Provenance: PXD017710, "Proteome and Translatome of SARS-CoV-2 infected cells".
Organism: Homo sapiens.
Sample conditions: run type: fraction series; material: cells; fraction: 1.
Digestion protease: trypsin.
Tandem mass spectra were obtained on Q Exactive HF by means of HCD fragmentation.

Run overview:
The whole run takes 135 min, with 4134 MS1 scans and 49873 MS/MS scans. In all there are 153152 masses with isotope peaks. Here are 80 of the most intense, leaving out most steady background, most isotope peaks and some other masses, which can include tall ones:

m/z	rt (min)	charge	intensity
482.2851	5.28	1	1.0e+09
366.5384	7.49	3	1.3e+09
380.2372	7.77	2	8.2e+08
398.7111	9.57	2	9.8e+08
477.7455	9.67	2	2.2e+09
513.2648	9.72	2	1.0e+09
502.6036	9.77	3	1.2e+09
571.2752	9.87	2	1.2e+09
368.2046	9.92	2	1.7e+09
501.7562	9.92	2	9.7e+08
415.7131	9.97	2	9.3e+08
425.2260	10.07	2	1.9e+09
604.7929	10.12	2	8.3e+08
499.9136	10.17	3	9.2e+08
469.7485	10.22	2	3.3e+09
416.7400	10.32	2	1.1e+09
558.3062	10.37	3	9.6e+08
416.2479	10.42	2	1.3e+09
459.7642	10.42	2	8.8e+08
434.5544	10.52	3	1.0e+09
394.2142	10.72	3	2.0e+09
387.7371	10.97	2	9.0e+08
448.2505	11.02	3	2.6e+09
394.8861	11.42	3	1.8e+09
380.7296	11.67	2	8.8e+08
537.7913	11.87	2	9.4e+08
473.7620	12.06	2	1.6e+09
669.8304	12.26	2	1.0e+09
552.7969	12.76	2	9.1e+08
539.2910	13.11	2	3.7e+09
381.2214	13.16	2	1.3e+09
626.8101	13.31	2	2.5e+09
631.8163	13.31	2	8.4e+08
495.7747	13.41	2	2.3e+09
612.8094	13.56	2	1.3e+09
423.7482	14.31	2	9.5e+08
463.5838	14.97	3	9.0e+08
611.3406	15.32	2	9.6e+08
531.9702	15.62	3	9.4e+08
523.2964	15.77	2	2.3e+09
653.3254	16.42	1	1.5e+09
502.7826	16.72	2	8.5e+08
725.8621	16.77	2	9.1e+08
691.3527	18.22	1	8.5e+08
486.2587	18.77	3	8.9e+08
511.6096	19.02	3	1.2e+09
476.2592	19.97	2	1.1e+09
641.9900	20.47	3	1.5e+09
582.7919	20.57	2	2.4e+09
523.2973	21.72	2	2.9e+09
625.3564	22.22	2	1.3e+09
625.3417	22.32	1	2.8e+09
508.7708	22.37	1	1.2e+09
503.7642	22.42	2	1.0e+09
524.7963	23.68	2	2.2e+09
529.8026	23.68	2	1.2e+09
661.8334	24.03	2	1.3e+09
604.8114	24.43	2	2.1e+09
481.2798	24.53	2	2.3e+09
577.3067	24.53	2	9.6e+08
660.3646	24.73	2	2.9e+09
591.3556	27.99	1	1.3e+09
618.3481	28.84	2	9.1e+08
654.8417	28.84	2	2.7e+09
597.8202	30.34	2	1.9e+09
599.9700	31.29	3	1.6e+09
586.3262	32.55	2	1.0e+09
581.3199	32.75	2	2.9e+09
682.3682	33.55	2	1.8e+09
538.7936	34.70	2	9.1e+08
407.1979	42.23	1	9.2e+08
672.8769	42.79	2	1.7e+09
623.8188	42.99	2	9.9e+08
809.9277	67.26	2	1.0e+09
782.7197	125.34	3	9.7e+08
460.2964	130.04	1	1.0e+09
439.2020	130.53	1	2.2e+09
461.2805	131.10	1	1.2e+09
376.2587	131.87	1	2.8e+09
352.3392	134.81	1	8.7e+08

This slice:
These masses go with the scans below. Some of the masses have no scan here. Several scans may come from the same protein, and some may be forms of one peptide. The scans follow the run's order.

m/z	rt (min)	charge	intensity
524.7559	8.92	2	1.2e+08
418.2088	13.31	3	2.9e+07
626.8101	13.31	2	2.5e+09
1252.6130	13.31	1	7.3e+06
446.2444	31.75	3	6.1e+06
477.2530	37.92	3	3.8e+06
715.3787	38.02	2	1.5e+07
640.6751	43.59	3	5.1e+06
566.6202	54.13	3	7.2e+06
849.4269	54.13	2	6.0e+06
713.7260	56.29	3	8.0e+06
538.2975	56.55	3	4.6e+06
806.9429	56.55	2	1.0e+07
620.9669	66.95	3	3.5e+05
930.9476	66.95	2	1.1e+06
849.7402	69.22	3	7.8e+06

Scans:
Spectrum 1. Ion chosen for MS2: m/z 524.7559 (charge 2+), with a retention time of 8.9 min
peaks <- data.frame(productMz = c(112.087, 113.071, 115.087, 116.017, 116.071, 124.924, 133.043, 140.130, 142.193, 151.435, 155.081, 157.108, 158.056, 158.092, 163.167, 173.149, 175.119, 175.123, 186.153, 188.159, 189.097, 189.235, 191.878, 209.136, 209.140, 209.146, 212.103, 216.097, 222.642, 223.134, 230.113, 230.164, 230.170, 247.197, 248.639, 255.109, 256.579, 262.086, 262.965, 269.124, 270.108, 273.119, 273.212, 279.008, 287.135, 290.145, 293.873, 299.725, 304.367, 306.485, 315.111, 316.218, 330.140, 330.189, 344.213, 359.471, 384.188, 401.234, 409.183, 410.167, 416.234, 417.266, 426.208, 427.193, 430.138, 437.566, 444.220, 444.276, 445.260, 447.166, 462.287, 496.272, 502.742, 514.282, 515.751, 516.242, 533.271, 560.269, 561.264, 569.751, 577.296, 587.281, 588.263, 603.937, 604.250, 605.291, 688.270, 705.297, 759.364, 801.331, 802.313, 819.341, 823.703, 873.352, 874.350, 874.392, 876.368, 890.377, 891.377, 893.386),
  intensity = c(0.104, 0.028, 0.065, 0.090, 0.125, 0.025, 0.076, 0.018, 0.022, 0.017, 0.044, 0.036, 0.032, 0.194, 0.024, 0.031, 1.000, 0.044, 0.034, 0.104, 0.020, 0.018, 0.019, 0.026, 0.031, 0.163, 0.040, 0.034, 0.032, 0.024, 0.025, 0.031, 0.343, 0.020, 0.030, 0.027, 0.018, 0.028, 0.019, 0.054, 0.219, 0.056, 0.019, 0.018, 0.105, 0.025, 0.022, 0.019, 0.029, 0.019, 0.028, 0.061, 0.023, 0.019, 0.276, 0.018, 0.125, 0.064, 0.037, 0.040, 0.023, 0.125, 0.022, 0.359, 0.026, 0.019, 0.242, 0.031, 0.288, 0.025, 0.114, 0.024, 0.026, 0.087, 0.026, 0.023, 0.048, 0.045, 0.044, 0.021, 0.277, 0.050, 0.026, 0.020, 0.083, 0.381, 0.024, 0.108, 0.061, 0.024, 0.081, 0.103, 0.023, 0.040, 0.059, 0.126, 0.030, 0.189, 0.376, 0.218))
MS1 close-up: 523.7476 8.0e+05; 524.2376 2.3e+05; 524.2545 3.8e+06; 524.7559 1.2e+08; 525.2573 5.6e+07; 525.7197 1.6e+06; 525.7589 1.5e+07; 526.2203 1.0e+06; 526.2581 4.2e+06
Assignments:
- imm(R-NH3), 112.087
- imm(C(cam)), 133.043
- internal PG, 155.081
- y1-H2O, 157.108
- y1-NH3, 158.092
- y1, 175.119
- whole tag, 230.170
- internal TC[+57.0215], 262.086
- internal PGD, 270.108
- y2-NH3, 273.119
- y2, 290.145
- internal C[+57.0215]PG, 315.111
- a1, 316.218
- y3-NH3, 330.140
- b1, 344.213
- a2, 417.266
- y4-H2O, 426.208
- y4-NH3, 427.193
- internal C[+57.0215]PGD, 430.138
- y4, 444.220
- b2, 445.260
- parent-H2O^2+, 515.751
- parent-NH3^2+, 516.242
- a3, 577.296
- b3-H2O, 587.281
- b3-NH3, 588.263
- y5, 604.250
- b3, 605.291
- y6-NH3, 688.270
- y6, 705.297
- b5, 759.364
- b6, 874.392
Rank 1: [+229.1629]-NTC[+57.0215]PGDR 99%

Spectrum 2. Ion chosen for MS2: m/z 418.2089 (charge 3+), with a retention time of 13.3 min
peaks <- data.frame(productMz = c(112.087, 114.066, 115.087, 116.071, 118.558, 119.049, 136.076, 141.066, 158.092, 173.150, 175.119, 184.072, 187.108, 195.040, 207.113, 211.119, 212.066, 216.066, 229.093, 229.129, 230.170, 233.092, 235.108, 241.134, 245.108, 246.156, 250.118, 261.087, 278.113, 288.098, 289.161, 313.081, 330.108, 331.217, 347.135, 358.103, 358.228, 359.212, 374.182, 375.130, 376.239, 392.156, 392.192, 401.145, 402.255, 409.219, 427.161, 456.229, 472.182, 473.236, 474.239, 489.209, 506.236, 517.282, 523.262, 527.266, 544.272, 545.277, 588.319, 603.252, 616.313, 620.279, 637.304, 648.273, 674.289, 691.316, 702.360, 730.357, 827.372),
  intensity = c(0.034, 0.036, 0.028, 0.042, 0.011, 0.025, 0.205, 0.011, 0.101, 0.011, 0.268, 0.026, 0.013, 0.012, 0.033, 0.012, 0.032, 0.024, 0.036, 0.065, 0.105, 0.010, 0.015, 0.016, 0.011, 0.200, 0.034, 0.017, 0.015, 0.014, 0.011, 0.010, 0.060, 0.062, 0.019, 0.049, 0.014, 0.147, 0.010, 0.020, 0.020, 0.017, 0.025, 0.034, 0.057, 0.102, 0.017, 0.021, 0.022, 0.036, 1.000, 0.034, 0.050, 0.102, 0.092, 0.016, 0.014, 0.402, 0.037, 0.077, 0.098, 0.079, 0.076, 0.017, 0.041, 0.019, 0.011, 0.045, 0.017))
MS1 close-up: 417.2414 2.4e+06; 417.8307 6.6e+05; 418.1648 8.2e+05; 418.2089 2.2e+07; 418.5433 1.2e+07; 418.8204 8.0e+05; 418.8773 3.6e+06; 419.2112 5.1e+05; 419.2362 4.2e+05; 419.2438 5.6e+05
Assignments:
- imm(R-NH3), 112.087
- imm(Y), 136.076
- y1-NH3, 158.092
- y1, 175.119
- internal YA-CO, 207.113
- internal NN, 229.093
- y2-NH3, 229.129
- whole tag, 230.170
- internal YA, 235.108
- y2, 246.156
- internal NY-CO, 250.118
- internal NY, 278.113
- a1, 331.217
- b1, 359.212
- internal NNY, 392.156
- y3-NH3, 392.192
- y3, 409.219
- b2-H2O, 456.229
- b2, 474.239
- y4-NH3, 506.236
- a3, 517.282
- y4, 523.262
- b3-H2O, 527.266
- b3, 545.277
- a4, 588.319
- b4, 616.313
- y5-NH3, 620.279
- y5, 637.304
- y6-NH3, 691.316
- a5, 702.360
- b5, 730.357
- b6-NH3, 827.372
Rank 1: [+229.1629]-EDAANNYAR 99%

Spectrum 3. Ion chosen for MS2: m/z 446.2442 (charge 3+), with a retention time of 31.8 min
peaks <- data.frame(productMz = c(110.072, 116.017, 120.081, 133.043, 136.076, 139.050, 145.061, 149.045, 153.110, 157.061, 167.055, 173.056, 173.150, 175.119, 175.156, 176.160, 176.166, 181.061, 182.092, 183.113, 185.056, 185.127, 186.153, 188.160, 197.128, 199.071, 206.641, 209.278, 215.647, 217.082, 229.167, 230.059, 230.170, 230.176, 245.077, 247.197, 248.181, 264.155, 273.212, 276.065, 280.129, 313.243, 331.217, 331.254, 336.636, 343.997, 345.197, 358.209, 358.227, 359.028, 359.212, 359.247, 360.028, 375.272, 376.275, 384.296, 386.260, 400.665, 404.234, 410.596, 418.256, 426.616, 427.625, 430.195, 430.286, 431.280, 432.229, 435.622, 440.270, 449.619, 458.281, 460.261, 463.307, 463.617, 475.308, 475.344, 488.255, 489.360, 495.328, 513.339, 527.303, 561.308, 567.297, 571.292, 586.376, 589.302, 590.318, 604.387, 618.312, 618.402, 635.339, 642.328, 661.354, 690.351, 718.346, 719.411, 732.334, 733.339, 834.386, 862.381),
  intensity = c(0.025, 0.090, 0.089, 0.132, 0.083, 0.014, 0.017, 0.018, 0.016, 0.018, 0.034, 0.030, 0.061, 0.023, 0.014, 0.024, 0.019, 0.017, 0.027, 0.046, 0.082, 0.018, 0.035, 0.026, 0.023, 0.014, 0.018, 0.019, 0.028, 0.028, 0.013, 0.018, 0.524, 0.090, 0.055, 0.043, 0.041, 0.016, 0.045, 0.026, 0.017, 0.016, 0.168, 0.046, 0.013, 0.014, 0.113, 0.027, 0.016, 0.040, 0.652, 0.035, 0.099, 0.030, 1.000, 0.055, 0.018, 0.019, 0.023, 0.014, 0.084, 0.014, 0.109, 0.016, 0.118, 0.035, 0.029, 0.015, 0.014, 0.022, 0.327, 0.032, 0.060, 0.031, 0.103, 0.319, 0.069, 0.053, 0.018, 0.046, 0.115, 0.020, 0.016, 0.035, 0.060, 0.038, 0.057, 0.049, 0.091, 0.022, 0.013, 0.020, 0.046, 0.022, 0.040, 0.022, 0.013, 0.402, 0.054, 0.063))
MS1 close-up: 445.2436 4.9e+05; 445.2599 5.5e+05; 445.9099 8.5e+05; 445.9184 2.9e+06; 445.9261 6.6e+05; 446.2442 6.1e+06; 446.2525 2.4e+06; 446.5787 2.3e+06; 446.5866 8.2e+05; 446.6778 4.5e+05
Assignments:
- imm(C(cam)), 133.043
- internal DE-CO, 217.082
- whole tag, 230.170
- internal DE, 245.077
- internal C[+57.0215]D, 276.065
- a1, 331.217
- b1, 359.212
- y1-NH3, 359.247
- y1, 376.275
- a2, 430.286
- b2-H2O, 440.270
- b2, 458.281
- y2, 475.344
- y3-H2O, 586.376
- a3, 590.318
- y3, 604.387
- b3, 618.312
- y4, 719.411
- b4, 733.339
- a5, 834.386
- b5, 862.381
Rank 1: [+229.1629]-EVC[+57.0215]DEVK[+229.1629] 99%

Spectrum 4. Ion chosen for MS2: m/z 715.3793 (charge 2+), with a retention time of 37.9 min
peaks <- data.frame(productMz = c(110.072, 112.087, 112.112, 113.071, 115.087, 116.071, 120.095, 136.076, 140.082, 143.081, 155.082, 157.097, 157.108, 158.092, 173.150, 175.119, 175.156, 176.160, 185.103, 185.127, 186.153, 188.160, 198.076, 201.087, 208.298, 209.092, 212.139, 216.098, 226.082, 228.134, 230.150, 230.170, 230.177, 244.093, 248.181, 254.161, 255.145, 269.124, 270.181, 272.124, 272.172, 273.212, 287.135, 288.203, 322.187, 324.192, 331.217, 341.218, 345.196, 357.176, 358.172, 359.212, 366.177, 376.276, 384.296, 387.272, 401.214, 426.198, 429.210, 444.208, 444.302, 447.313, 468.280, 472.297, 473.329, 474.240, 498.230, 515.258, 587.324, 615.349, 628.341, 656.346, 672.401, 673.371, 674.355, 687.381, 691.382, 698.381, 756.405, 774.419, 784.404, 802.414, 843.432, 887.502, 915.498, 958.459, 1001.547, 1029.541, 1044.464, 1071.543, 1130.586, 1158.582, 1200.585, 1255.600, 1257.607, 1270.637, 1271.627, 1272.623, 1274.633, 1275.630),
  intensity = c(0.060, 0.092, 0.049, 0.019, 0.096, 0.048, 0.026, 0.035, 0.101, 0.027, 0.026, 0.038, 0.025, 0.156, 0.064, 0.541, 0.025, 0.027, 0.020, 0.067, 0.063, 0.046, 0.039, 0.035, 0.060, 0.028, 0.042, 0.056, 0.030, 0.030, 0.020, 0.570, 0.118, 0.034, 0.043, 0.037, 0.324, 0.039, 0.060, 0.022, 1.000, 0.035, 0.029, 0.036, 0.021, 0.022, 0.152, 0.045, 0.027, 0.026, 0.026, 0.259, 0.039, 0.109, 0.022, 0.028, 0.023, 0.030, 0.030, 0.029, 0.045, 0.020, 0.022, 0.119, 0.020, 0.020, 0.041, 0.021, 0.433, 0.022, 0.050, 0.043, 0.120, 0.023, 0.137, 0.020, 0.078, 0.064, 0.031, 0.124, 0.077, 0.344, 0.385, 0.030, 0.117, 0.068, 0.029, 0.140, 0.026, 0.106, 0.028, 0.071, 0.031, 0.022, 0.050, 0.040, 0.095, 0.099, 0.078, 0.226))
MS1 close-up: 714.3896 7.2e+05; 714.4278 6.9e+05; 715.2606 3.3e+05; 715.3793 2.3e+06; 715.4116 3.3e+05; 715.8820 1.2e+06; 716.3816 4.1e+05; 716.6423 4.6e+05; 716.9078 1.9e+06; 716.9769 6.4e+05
Assignments:
- imm(R-NH3), 112.087
- y1-H2O, 157.108
- y1-NH3, 158.092
- y1, 175.119
- internal SQ, 216.098
- internal NE-H2O, 226.082
- internal LN, 228.134
- whole tag, 230.170
- internal NE, 244.093
- y2-H2O, 254.161
- y2-NH3, 255.145
- y2, 272.172
- a1, 331.217
- internal LNE, 357.176
- b1, 359.212
- y3, 401.214
- internal LDSQ, 444.208
- a2, 444.302
- b2, 472.297
- y4-NH3, 498.230
- y4, 515.258
- b3, 587.324
- y5, 628.341
- b4-H2O, 656.346
- b4, 674.355
- y6, 756.405
- a5, 774.419
- b5-H2O, 784.404
- b5, 802.414
- y7, 843.432
- a6, 887.502
- b6, 915.498
- y8, 958.459
- a7, 1001.547
- b7, 1029.541
- y9, 1071.543
- a8, 1130.586
- b8, 1158.582
Rank 1: [+229.1629]-ELDSQLNEPR 99%

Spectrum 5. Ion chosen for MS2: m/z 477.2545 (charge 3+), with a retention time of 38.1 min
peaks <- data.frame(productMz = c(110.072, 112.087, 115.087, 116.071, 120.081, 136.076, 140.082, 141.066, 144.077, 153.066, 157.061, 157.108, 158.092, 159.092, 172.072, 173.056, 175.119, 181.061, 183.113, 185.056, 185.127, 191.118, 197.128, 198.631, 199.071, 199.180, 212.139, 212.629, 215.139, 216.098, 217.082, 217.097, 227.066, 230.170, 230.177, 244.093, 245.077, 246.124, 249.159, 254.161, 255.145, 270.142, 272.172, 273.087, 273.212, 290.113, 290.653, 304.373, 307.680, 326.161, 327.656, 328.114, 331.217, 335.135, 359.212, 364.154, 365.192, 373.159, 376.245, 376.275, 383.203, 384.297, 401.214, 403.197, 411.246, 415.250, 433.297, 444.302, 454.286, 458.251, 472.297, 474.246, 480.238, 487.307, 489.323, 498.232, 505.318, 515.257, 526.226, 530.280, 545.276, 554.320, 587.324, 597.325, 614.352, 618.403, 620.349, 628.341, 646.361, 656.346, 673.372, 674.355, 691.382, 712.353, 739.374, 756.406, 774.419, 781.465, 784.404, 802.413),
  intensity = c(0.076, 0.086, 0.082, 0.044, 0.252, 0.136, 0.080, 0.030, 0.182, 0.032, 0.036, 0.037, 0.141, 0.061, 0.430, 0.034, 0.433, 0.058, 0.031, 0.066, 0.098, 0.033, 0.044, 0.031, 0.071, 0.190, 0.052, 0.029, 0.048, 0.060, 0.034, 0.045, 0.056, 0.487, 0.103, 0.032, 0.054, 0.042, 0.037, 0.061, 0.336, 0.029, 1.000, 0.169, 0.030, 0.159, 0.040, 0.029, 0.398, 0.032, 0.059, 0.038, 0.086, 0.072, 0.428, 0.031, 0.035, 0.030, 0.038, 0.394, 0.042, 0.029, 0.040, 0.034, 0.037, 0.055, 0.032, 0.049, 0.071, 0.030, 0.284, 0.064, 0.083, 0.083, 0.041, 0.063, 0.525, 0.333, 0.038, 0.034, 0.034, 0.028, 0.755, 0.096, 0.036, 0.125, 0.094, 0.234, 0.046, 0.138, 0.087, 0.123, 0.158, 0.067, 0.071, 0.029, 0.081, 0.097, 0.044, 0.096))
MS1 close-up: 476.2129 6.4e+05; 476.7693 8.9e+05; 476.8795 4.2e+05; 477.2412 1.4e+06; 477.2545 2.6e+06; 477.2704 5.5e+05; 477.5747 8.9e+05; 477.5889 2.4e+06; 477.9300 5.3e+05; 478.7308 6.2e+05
Same neutral mass as scan 4, in a different charge state and at about the same time. Shared peaks include scan 4's b4, b5, y1, y2, y3, y4, y5 and y6.
Assignments:
- imm(R-NH3), 112.087
- y1-H2O, 157.108
- y1-NH3, 158.092
- y1, 175.119
- internal SQ, 216.098
- whole tag, 230.170
- internal NE, 244.093
- y2-H2O, 254.161
- y2-NH3, 255.145
- y2, 272.172
- a1, 331.217
- b1, 359.212
- y3-H2O, 383.203
- y3, 401.214
- a2, 444.302
- b2-H2O, 454.286
- b2, 472.297
- y4-NH3, 498.232
- y4, 515.257
- b3, 587.324
- y5, 628.341
- a4, 646.361
- b4-H2O, 656.346
- b4, 674.355
- y6-NH3, 739.374
- y6, 756.406
- a5, 774.419
- b5-H2O, 784.404
- b5, 802.413
Rank 1: [+229.1629]-ELDSQLNEPR 99%

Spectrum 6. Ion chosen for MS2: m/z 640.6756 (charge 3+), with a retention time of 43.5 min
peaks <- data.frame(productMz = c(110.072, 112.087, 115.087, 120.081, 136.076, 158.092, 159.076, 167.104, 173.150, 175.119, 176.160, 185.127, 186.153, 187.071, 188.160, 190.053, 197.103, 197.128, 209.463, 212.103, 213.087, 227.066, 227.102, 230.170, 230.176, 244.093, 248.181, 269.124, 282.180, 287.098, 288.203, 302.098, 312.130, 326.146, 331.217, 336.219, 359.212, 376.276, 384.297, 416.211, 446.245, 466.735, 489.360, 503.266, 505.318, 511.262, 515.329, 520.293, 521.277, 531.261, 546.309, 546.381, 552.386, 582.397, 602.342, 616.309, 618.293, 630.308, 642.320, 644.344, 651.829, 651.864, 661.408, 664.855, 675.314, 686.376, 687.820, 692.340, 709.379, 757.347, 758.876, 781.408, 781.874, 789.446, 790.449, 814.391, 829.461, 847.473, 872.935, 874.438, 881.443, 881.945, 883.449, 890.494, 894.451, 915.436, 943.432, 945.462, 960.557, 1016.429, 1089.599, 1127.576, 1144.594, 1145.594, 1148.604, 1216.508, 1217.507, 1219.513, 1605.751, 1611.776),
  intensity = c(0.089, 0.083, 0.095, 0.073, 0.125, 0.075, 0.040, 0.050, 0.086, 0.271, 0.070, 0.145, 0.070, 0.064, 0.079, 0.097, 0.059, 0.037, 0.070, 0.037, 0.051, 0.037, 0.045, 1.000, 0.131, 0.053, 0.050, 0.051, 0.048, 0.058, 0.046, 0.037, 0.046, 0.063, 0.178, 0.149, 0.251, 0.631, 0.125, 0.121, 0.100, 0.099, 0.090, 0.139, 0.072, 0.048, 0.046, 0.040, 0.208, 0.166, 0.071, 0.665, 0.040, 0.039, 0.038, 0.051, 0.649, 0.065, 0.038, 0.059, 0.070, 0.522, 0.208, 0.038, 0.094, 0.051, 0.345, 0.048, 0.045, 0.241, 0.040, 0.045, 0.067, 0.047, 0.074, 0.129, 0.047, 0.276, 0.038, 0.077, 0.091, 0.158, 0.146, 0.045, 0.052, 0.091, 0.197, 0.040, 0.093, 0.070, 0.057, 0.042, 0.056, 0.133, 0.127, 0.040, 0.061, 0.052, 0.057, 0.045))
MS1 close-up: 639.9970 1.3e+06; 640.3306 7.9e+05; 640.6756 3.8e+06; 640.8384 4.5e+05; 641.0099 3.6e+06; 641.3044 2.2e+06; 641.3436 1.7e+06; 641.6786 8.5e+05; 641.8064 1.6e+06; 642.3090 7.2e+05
Assignments:
- imm(R-NH3), 112.087
- internal GE-CO, 159.076
- internal GE, 187.071
- whole tag, 230.170
- internal GED, 302.098
- a1, 331.217
- b1, 359.212
- y1, 376.276
- b6^2+, 416.211
- b2, 446.245
- y2, 489.360
- b3, 503.266
- y3, 546.381
- b4, 618.293
- b10^2+, 630.308
- y10^2+, 651.864
- y4, 661.408
- b5, 675.314
- b11^2+, 687.820
- y11^2+, 709.379
- y13^2+, 781.408
- y5, 790.449
- b6-NH3, 814.391
- y6-H2O, 829.461
- y6, 847.473
- b7-NH3, 943.432
- y7, 960.557
- y8, 1089.599
Rank 1: [+229.1629]-ESGN[+0.9840]GRELGEDGLK[+229.1629] 99%

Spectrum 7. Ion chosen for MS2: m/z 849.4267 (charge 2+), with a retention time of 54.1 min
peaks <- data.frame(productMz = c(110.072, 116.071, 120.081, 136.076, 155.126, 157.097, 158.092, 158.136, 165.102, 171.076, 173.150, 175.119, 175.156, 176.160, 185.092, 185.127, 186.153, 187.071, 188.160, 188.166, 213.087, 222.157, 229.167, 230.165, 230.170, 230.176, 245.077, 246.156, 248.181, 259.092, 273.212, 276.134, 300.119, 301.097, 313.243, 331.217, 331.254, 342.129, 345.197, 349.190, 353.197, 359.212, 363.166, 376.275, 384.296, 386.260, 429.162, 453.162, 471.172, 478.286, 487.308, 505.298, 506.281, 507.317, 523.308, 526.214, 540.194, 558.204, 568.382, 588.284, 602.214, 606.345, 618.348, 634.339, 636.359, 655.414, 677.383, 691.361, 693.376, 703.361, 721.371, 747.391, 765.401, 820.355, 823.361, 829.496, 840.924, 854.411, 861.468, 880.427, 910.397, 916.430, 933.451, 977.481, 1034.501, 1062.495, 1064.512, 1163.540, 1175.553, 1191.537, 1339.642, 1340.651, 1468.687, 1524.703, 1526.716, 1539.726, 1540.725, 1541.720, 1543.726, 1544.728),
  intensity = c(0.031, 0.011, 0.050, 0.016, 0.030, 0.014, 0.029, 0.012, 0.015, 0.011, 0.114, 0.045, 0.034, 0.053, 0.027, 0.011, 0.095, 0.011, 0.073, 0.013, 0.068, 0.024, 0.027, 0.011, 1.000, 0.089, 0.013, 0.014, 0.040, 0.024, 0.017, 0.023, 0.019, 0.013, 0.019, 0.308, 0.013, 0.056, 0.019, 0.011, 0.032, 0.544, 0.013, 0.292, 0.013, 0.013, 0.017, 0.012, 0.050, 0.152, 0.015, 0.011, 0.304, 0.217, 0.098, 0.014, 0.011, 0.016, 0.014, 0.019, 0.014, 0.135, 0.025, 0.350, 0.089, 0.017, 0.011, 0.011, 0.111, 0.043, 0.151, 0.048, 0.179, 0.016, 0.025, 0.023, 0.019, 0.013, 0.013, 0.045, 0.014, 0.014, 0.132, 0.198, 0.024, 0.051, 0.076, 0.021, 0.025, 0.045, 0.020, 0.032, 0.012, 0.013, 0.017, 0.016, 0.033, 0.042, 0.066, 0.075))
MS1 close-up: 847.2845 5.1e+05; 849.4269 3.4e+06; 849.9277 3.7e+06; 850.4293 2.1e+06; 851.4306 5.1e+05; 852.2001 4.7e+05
Assignments:
- imm(F), 120.081
- internal SP-CO, 157.097
- internal SP, 185.092
- internal PD, 213.087
- whole tag, 230.170
- internal DE, 245.077
- internal EE, 259.092
- internal FQ, 276.134
- internal SPD, 300.119
- a1, 331.217
- internal PDE, 342.129
- b1, 359.212
- internal FQS, 363.166
- y1, 376.275
- internal SPDE, 429.162
- internal PDEE, 471.172
- a2, 478.286
- b2, 506.281
- y2, 507.317
- internal PDEEM, 602.214
- a3, 606.345
- y3-H2O, 618.348
- b3, 634.339
- y3, 636.359
- a4, 693.376
- b4-H2O, 703.361
- b4, 721.371
- y4-H2O, 747.391
- y4, 765.401
- y5, 880.427
- b6-NH3, 916.430
- b6, 933.451
- y6, 977.481
- a7, 1034.501
- b7, 1062.495
- y7, 1064.512
- a8, 1163.540
- y8-NH3, 1175.553
- b8, 1191.537
- y9, 1339.642
- y9 isotope, 1340.651
Rank 1: [+229.1629]-EFQSPDEEMK[+229.1629] 99%

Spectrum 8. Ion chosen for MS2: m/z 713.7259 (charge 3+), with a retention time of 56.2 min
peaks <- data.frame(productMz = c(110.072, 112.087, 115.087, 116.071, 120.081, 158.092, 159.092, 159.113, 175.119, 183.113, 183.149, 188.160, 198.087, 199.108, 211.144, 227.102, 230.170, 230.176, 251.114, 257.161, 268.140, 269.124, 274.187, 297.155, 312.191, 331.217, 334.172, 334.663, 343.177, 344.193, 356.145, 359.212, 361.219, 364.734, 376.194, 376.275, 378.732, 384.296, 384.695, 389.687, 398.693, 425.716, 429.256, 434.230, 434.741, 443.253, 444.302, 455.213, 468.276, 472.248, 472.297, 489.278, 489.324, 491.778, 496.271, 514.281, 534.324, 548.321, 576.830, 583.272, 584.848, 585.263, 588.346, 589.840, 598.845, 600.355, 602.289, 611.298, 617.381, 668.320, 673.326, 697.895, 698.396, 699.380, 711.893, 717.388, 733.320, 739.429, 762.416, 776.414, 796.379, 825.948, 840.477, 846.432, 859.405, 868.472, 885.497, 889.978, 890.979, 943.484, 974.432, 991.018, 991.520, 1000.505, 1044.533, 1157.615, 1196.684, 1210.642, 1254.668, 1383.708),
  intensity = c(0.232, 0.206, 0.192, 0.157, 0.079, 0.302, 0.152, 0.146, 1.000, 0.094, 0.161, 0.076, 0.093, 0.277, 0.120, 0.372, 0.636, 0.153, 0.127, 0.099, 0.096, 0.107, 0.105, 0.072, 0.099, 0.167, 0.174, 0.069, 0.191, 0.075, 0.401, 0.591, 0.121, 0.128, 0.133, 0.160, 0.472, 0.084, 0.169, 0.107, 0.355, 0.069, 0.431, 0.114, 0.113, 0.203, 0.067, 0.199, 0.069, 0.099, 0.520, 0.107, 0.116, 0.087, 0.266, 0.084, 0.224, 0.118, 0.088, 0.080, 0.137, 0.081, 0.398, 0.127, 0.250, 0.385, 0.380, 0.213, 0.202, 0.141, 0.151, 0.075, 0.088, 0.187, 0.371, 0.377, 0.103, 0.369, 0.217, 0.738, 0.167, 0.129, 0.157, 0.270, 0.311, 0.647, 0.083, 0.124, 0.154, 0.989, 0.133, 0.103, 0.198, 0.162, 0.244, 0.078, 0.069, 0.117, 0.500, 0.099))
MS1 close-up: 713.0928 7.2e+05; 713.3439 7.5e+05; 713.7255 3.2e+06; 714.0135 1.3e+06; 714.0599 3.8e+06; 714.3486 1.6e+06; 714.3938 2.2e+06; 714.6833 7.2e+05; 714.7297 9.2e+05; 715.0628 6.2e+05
Assignments:
- imm(R-NH3), 112.087
- y1-NH3, 158.092
- y1, 175.119
- internal PL-CO, 183.149
- internal TP, 199.108
- internal PL, 211.144
- internal EP, 227.102
- whole tag, 230.170
- y2-NH3, 257.161
- y2, 274.187
- internal PLT, 312.191
- a1, 331.217
- y3-NH3, 344.193
- internal PEE, 356.145
- b1, 359.212
- y3, 361.219
- b4^2+, 378.732
- b5-NH3^2+, 434.741
- b5^2+, 443.253
- a2, 444.302
- internal PEEV, 455.213
- y8^2+, 472.248
- b2, 472.297
- y4, 489.278
- b6^2+, 491.778
- b7^2+, 548.321
- internal PEEVQ, 583.272
- y5, 588.346
- b8-H2O^2+, 589.840
- b8^2+, 598.845
- b3, 600.355
- y6-H2O, 699.380
- b10^2+, 711.893
- y6, 717.388
- b4-NH3, 739.429
- b11^2+, 776.414
- b12^2+, 825.948
- y7, 846.432
- b5-NH3, 868.472
- b5, 885.497
- b13^2+, 889.978
- y15^2+, 890.979
- y8, 943.484
- y9, 1044.533
- y10, 1157.615
- b8, 1196.684
- y11, 1254.668
- y12, 1383.708
Rank 1: [+229.1629]-ELQREPLTPEEVQSVR 99%

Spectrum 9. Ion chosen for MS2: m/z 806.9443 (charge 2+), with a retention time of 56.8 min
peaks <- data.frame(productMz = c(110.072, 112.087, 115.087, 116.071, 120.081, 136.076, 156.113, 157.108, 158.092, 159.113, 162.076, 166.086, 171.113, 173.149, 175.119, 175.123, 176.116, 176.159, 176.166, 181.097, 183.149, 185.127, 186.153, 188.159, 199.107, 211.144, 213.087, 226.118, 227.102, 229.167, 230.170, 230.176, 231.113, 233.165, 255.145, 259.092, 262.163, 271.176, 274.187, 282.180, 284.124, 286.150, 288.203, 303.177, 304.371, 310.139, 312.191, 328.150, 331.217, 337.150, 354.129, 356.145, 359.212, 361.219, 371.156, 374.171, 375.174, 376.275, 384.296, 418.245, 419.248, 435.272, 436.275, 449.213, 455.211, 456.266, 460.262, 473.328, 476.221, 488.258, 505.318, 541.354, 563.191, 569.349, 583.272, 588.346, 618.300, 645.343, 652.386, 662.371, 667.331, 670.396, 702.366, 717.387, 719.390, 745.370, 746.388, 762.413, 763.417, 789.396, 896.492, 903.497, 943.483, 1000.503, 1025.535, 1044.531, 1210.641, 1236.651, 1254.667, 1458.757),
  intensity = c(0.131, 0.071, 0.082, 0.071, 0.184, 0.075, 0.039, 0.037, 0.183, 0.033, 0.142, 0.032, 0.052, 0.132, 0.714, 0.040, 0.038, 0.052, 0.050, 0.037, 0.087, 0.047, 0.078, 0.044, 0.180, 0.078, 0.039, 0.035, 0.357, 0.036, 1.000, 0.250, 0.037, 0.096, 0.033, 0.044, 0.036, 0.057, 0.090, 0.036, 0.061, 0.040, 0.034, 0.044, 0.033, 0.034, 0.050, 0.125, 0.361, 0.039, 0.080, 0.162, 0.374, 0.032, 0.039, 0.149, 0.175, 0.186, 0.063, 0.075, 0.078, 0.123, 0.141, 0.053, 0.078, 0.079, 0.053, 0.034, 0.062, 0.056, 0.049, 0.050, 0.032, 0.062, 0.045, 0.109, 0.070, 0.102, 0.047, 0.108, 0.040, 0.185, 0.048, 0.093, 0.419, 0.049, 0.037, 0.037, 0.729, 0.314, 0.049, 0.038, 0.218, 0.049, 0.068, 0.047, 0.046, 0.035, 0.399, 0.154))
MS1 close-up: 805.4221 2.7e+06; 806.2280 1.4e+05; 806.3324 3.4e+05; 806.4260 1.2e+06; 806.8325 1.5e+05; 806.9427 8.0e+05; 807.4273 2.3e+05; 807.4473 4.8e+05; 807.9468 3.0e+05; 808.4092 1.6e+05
Relative to scan 8, this peptide measures about 526.28 Da lighter. Recurring here: that scan's y1, y2, y3, y5, y6, y8, y9 and y11. Shifted by that mass: scan 8's b8 to 670.396 (b4 here).
Assignments:
- imm(R-NH3), 112.087
- y1-H2O, 157.108
- y1-NH3, 158.092
- y1, 175.119
- whole tag, 230.170
- y2, 274.187
- internal TPE-H2O, 310.139
- internal PLT, 312.191
- internal TPE, 328.150
- a1, 331.217
- internal PEE, 356.145
- b1, 359.212
- y3, 361.219
- internal PEEV, 455.211
- b2, 456.266
- a3, 541.354
- b3, 569.349
- internal PEEVQ, 583.272
- y5, 588.346
- b4-H2O, 652.386
- internal PLTPEE, 667.331
- b4, 670.396
- y6, 717.387
- b6, 896.492
- y8, 943.483
- b7, 1025.535
- y9, 1044.531
- y11-H2O, 1236.651
- y11, 1254.667
Rank 1: [+229.1629]-EPLTPEEVQSVR 99%

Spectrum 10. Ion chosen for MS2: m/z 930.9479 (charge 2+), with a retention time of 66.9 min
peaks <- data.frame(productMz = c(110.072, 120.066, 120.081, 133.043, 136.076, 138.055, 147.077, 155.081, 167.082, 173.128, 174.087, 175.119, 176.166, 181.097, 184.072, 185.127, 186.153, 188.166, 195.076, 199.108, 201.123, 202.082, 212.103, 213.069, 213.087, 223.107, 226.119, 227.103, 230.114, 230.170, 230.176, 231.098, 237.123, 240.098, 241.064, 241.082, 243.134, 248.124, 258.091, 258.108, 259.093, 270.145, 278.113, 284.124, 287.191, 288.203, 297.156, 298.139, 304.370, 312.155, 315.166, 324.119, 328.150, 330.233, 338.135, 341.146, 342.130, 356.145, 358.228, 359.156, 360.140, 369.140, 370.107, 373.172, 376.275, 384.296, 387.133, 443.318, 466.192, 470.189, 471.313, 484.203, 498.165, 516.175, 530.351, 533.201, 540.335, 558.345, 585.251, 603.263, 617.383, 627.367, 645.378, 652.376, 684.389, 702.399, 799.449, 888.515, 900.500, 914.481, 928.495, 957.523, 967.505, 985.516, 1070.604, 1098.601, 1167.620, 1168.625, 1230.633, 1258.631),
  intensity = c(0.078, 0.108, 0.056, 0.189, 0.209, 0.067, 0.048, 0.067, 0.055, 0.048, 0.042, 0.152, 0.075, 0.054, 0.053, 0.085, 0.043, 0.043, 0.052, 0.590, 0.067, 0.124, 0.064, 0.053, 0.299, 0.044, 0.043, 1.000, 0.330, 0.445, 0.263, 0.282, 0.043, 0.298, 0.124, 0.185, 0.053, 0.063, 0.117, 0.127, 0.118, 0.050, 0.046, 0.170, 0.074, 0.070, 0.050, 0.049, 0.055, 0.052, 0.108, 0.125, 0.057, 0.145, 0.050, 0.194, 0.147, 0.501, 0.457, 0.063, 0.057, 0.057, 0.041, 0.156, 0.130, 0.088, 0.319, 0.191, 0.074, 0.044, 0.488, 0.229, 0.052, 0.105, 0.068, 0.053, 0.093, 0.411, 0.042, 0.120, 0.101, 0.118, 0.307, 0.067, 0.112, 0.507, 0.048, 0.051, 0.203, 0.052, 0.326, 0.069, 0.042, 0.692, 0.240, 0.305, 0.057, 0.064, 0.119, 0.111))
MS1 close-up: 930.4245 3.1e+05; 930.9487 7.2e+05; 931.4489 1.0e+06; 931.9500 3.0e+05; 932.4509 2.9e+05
Assignments:
- y1, 120.066
- imm(C(cam)), 133.043
- y2-H2O, 230.114
- whole tag, 230.170
- y2-NH3, 231.098
- y2, 248.124
- internal GPE, 284.124
- b1, 287.191
- a2, 330.233
- internal PEE-H2O, 338.135
- internal GPEG, 341.146
- internal PEE, 356.145
- b2, 358.228
- y3-H2O, 359.156
- y3-NH3, 360.140
- internal C[+57.0215]PE, 387.133
- a3, 443.318
- b3, 471.313
- internal PEEQ, 484.203
- internal C[+57.0215]PEE, 516.175
- a4, 530.351
- b4-H2O, 540.335
- b4, 558.345
- y5-H2O, 585.251
- y5, 603.263
- a5, 617.383
- b5-H2O, 627.367
- b5, 645.378
- b6-H2O, 684.389
- b6, 702.399
- b7, 799.449
- a8, 900.500
- b8, 928.495
- a9, 957.523
- b9-H2O, 967.505
- b9, 985.516
- a10, 1070.604
- b10, 1098.601
- a11, 1230.633
- b11, 1258.631
Rank 1: [+229.1629]-GALSSGPEGLC[+57.0215]PEEQT 99%

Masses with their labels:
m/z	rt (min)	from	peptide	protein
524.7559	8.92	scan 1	[+229.1629]-NTC[+57.0215]PGDR	SHMT2 (or a close relative)
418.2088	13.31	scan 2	[+229.1629]-EDAANNYAR	TUBA1A (or a close relative)
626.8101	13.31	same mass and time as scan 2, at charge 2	[+229.1629]-EDAANNYAR	TUBA1A (or a close relative)
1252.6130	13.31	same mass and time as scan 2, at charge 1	[+229.1629]-EDAANNYAR	TUBA1A (or a close relative)
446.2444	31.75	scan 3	[+229.1629]-EVC[+57.0215]DEVK[+229.1629]	SHMT2
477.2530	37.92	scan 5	[+229.1629]-ELDSQLNEPR	NUP98
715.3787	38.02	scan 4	[+229.1629]-ELDSQLNEPR	NUP98
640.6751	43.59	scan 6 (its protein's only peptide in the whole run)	[+229.1629]-ESGN[+0.9840]GRELGEDGLK[+229.1629]	ALDH1B1 (rests on one peptide)
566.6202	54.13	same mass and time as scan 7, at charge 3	[+229.1629]-EFQSPDEEMK[+229.1629]	SF3B1
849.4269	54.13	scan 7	[+229.1629]-EFQSPDEEMK[+229.1629]	SF3B1
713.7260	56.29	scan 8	[+229.1629]-ELQREPLTPEEVQSVR	CIAPIN1
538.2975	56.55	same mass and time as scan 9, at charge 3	[+229.1629]-EPLTPEEVQSVR	CIAPIN1
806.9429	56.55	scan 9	[+229.1629]-EPLTPEEVQSVR	CIAPIN1
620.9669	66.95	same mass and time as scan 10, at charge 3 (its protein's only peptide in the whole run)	[+229.1629]-GALSSGPEGLC[+57.0215]PEEQT	DCUN1D3 (rests on one peptide)
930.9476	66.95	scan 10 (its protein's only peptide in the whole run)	[+229.1629]-GALSSGPEGLC[+57.0215]PEEQT	DCUN1D3 (rests on one peptide)
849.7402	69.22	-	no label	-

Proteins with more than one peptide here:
- Scans 1 and 3: 2 peptides of Serine hydroxymethyltransferase, mitochondrial (SHMT2, P34897). These scans cover residues 239-245 and 410-416 of its 504 residues. 1 of the peptides could also come from a close relative.
- Scans 8 and 9: 2 peptides of Anamorsin (CIAPIN1, Q6FI81). These scans cover residues 129-144 of its 312 residues.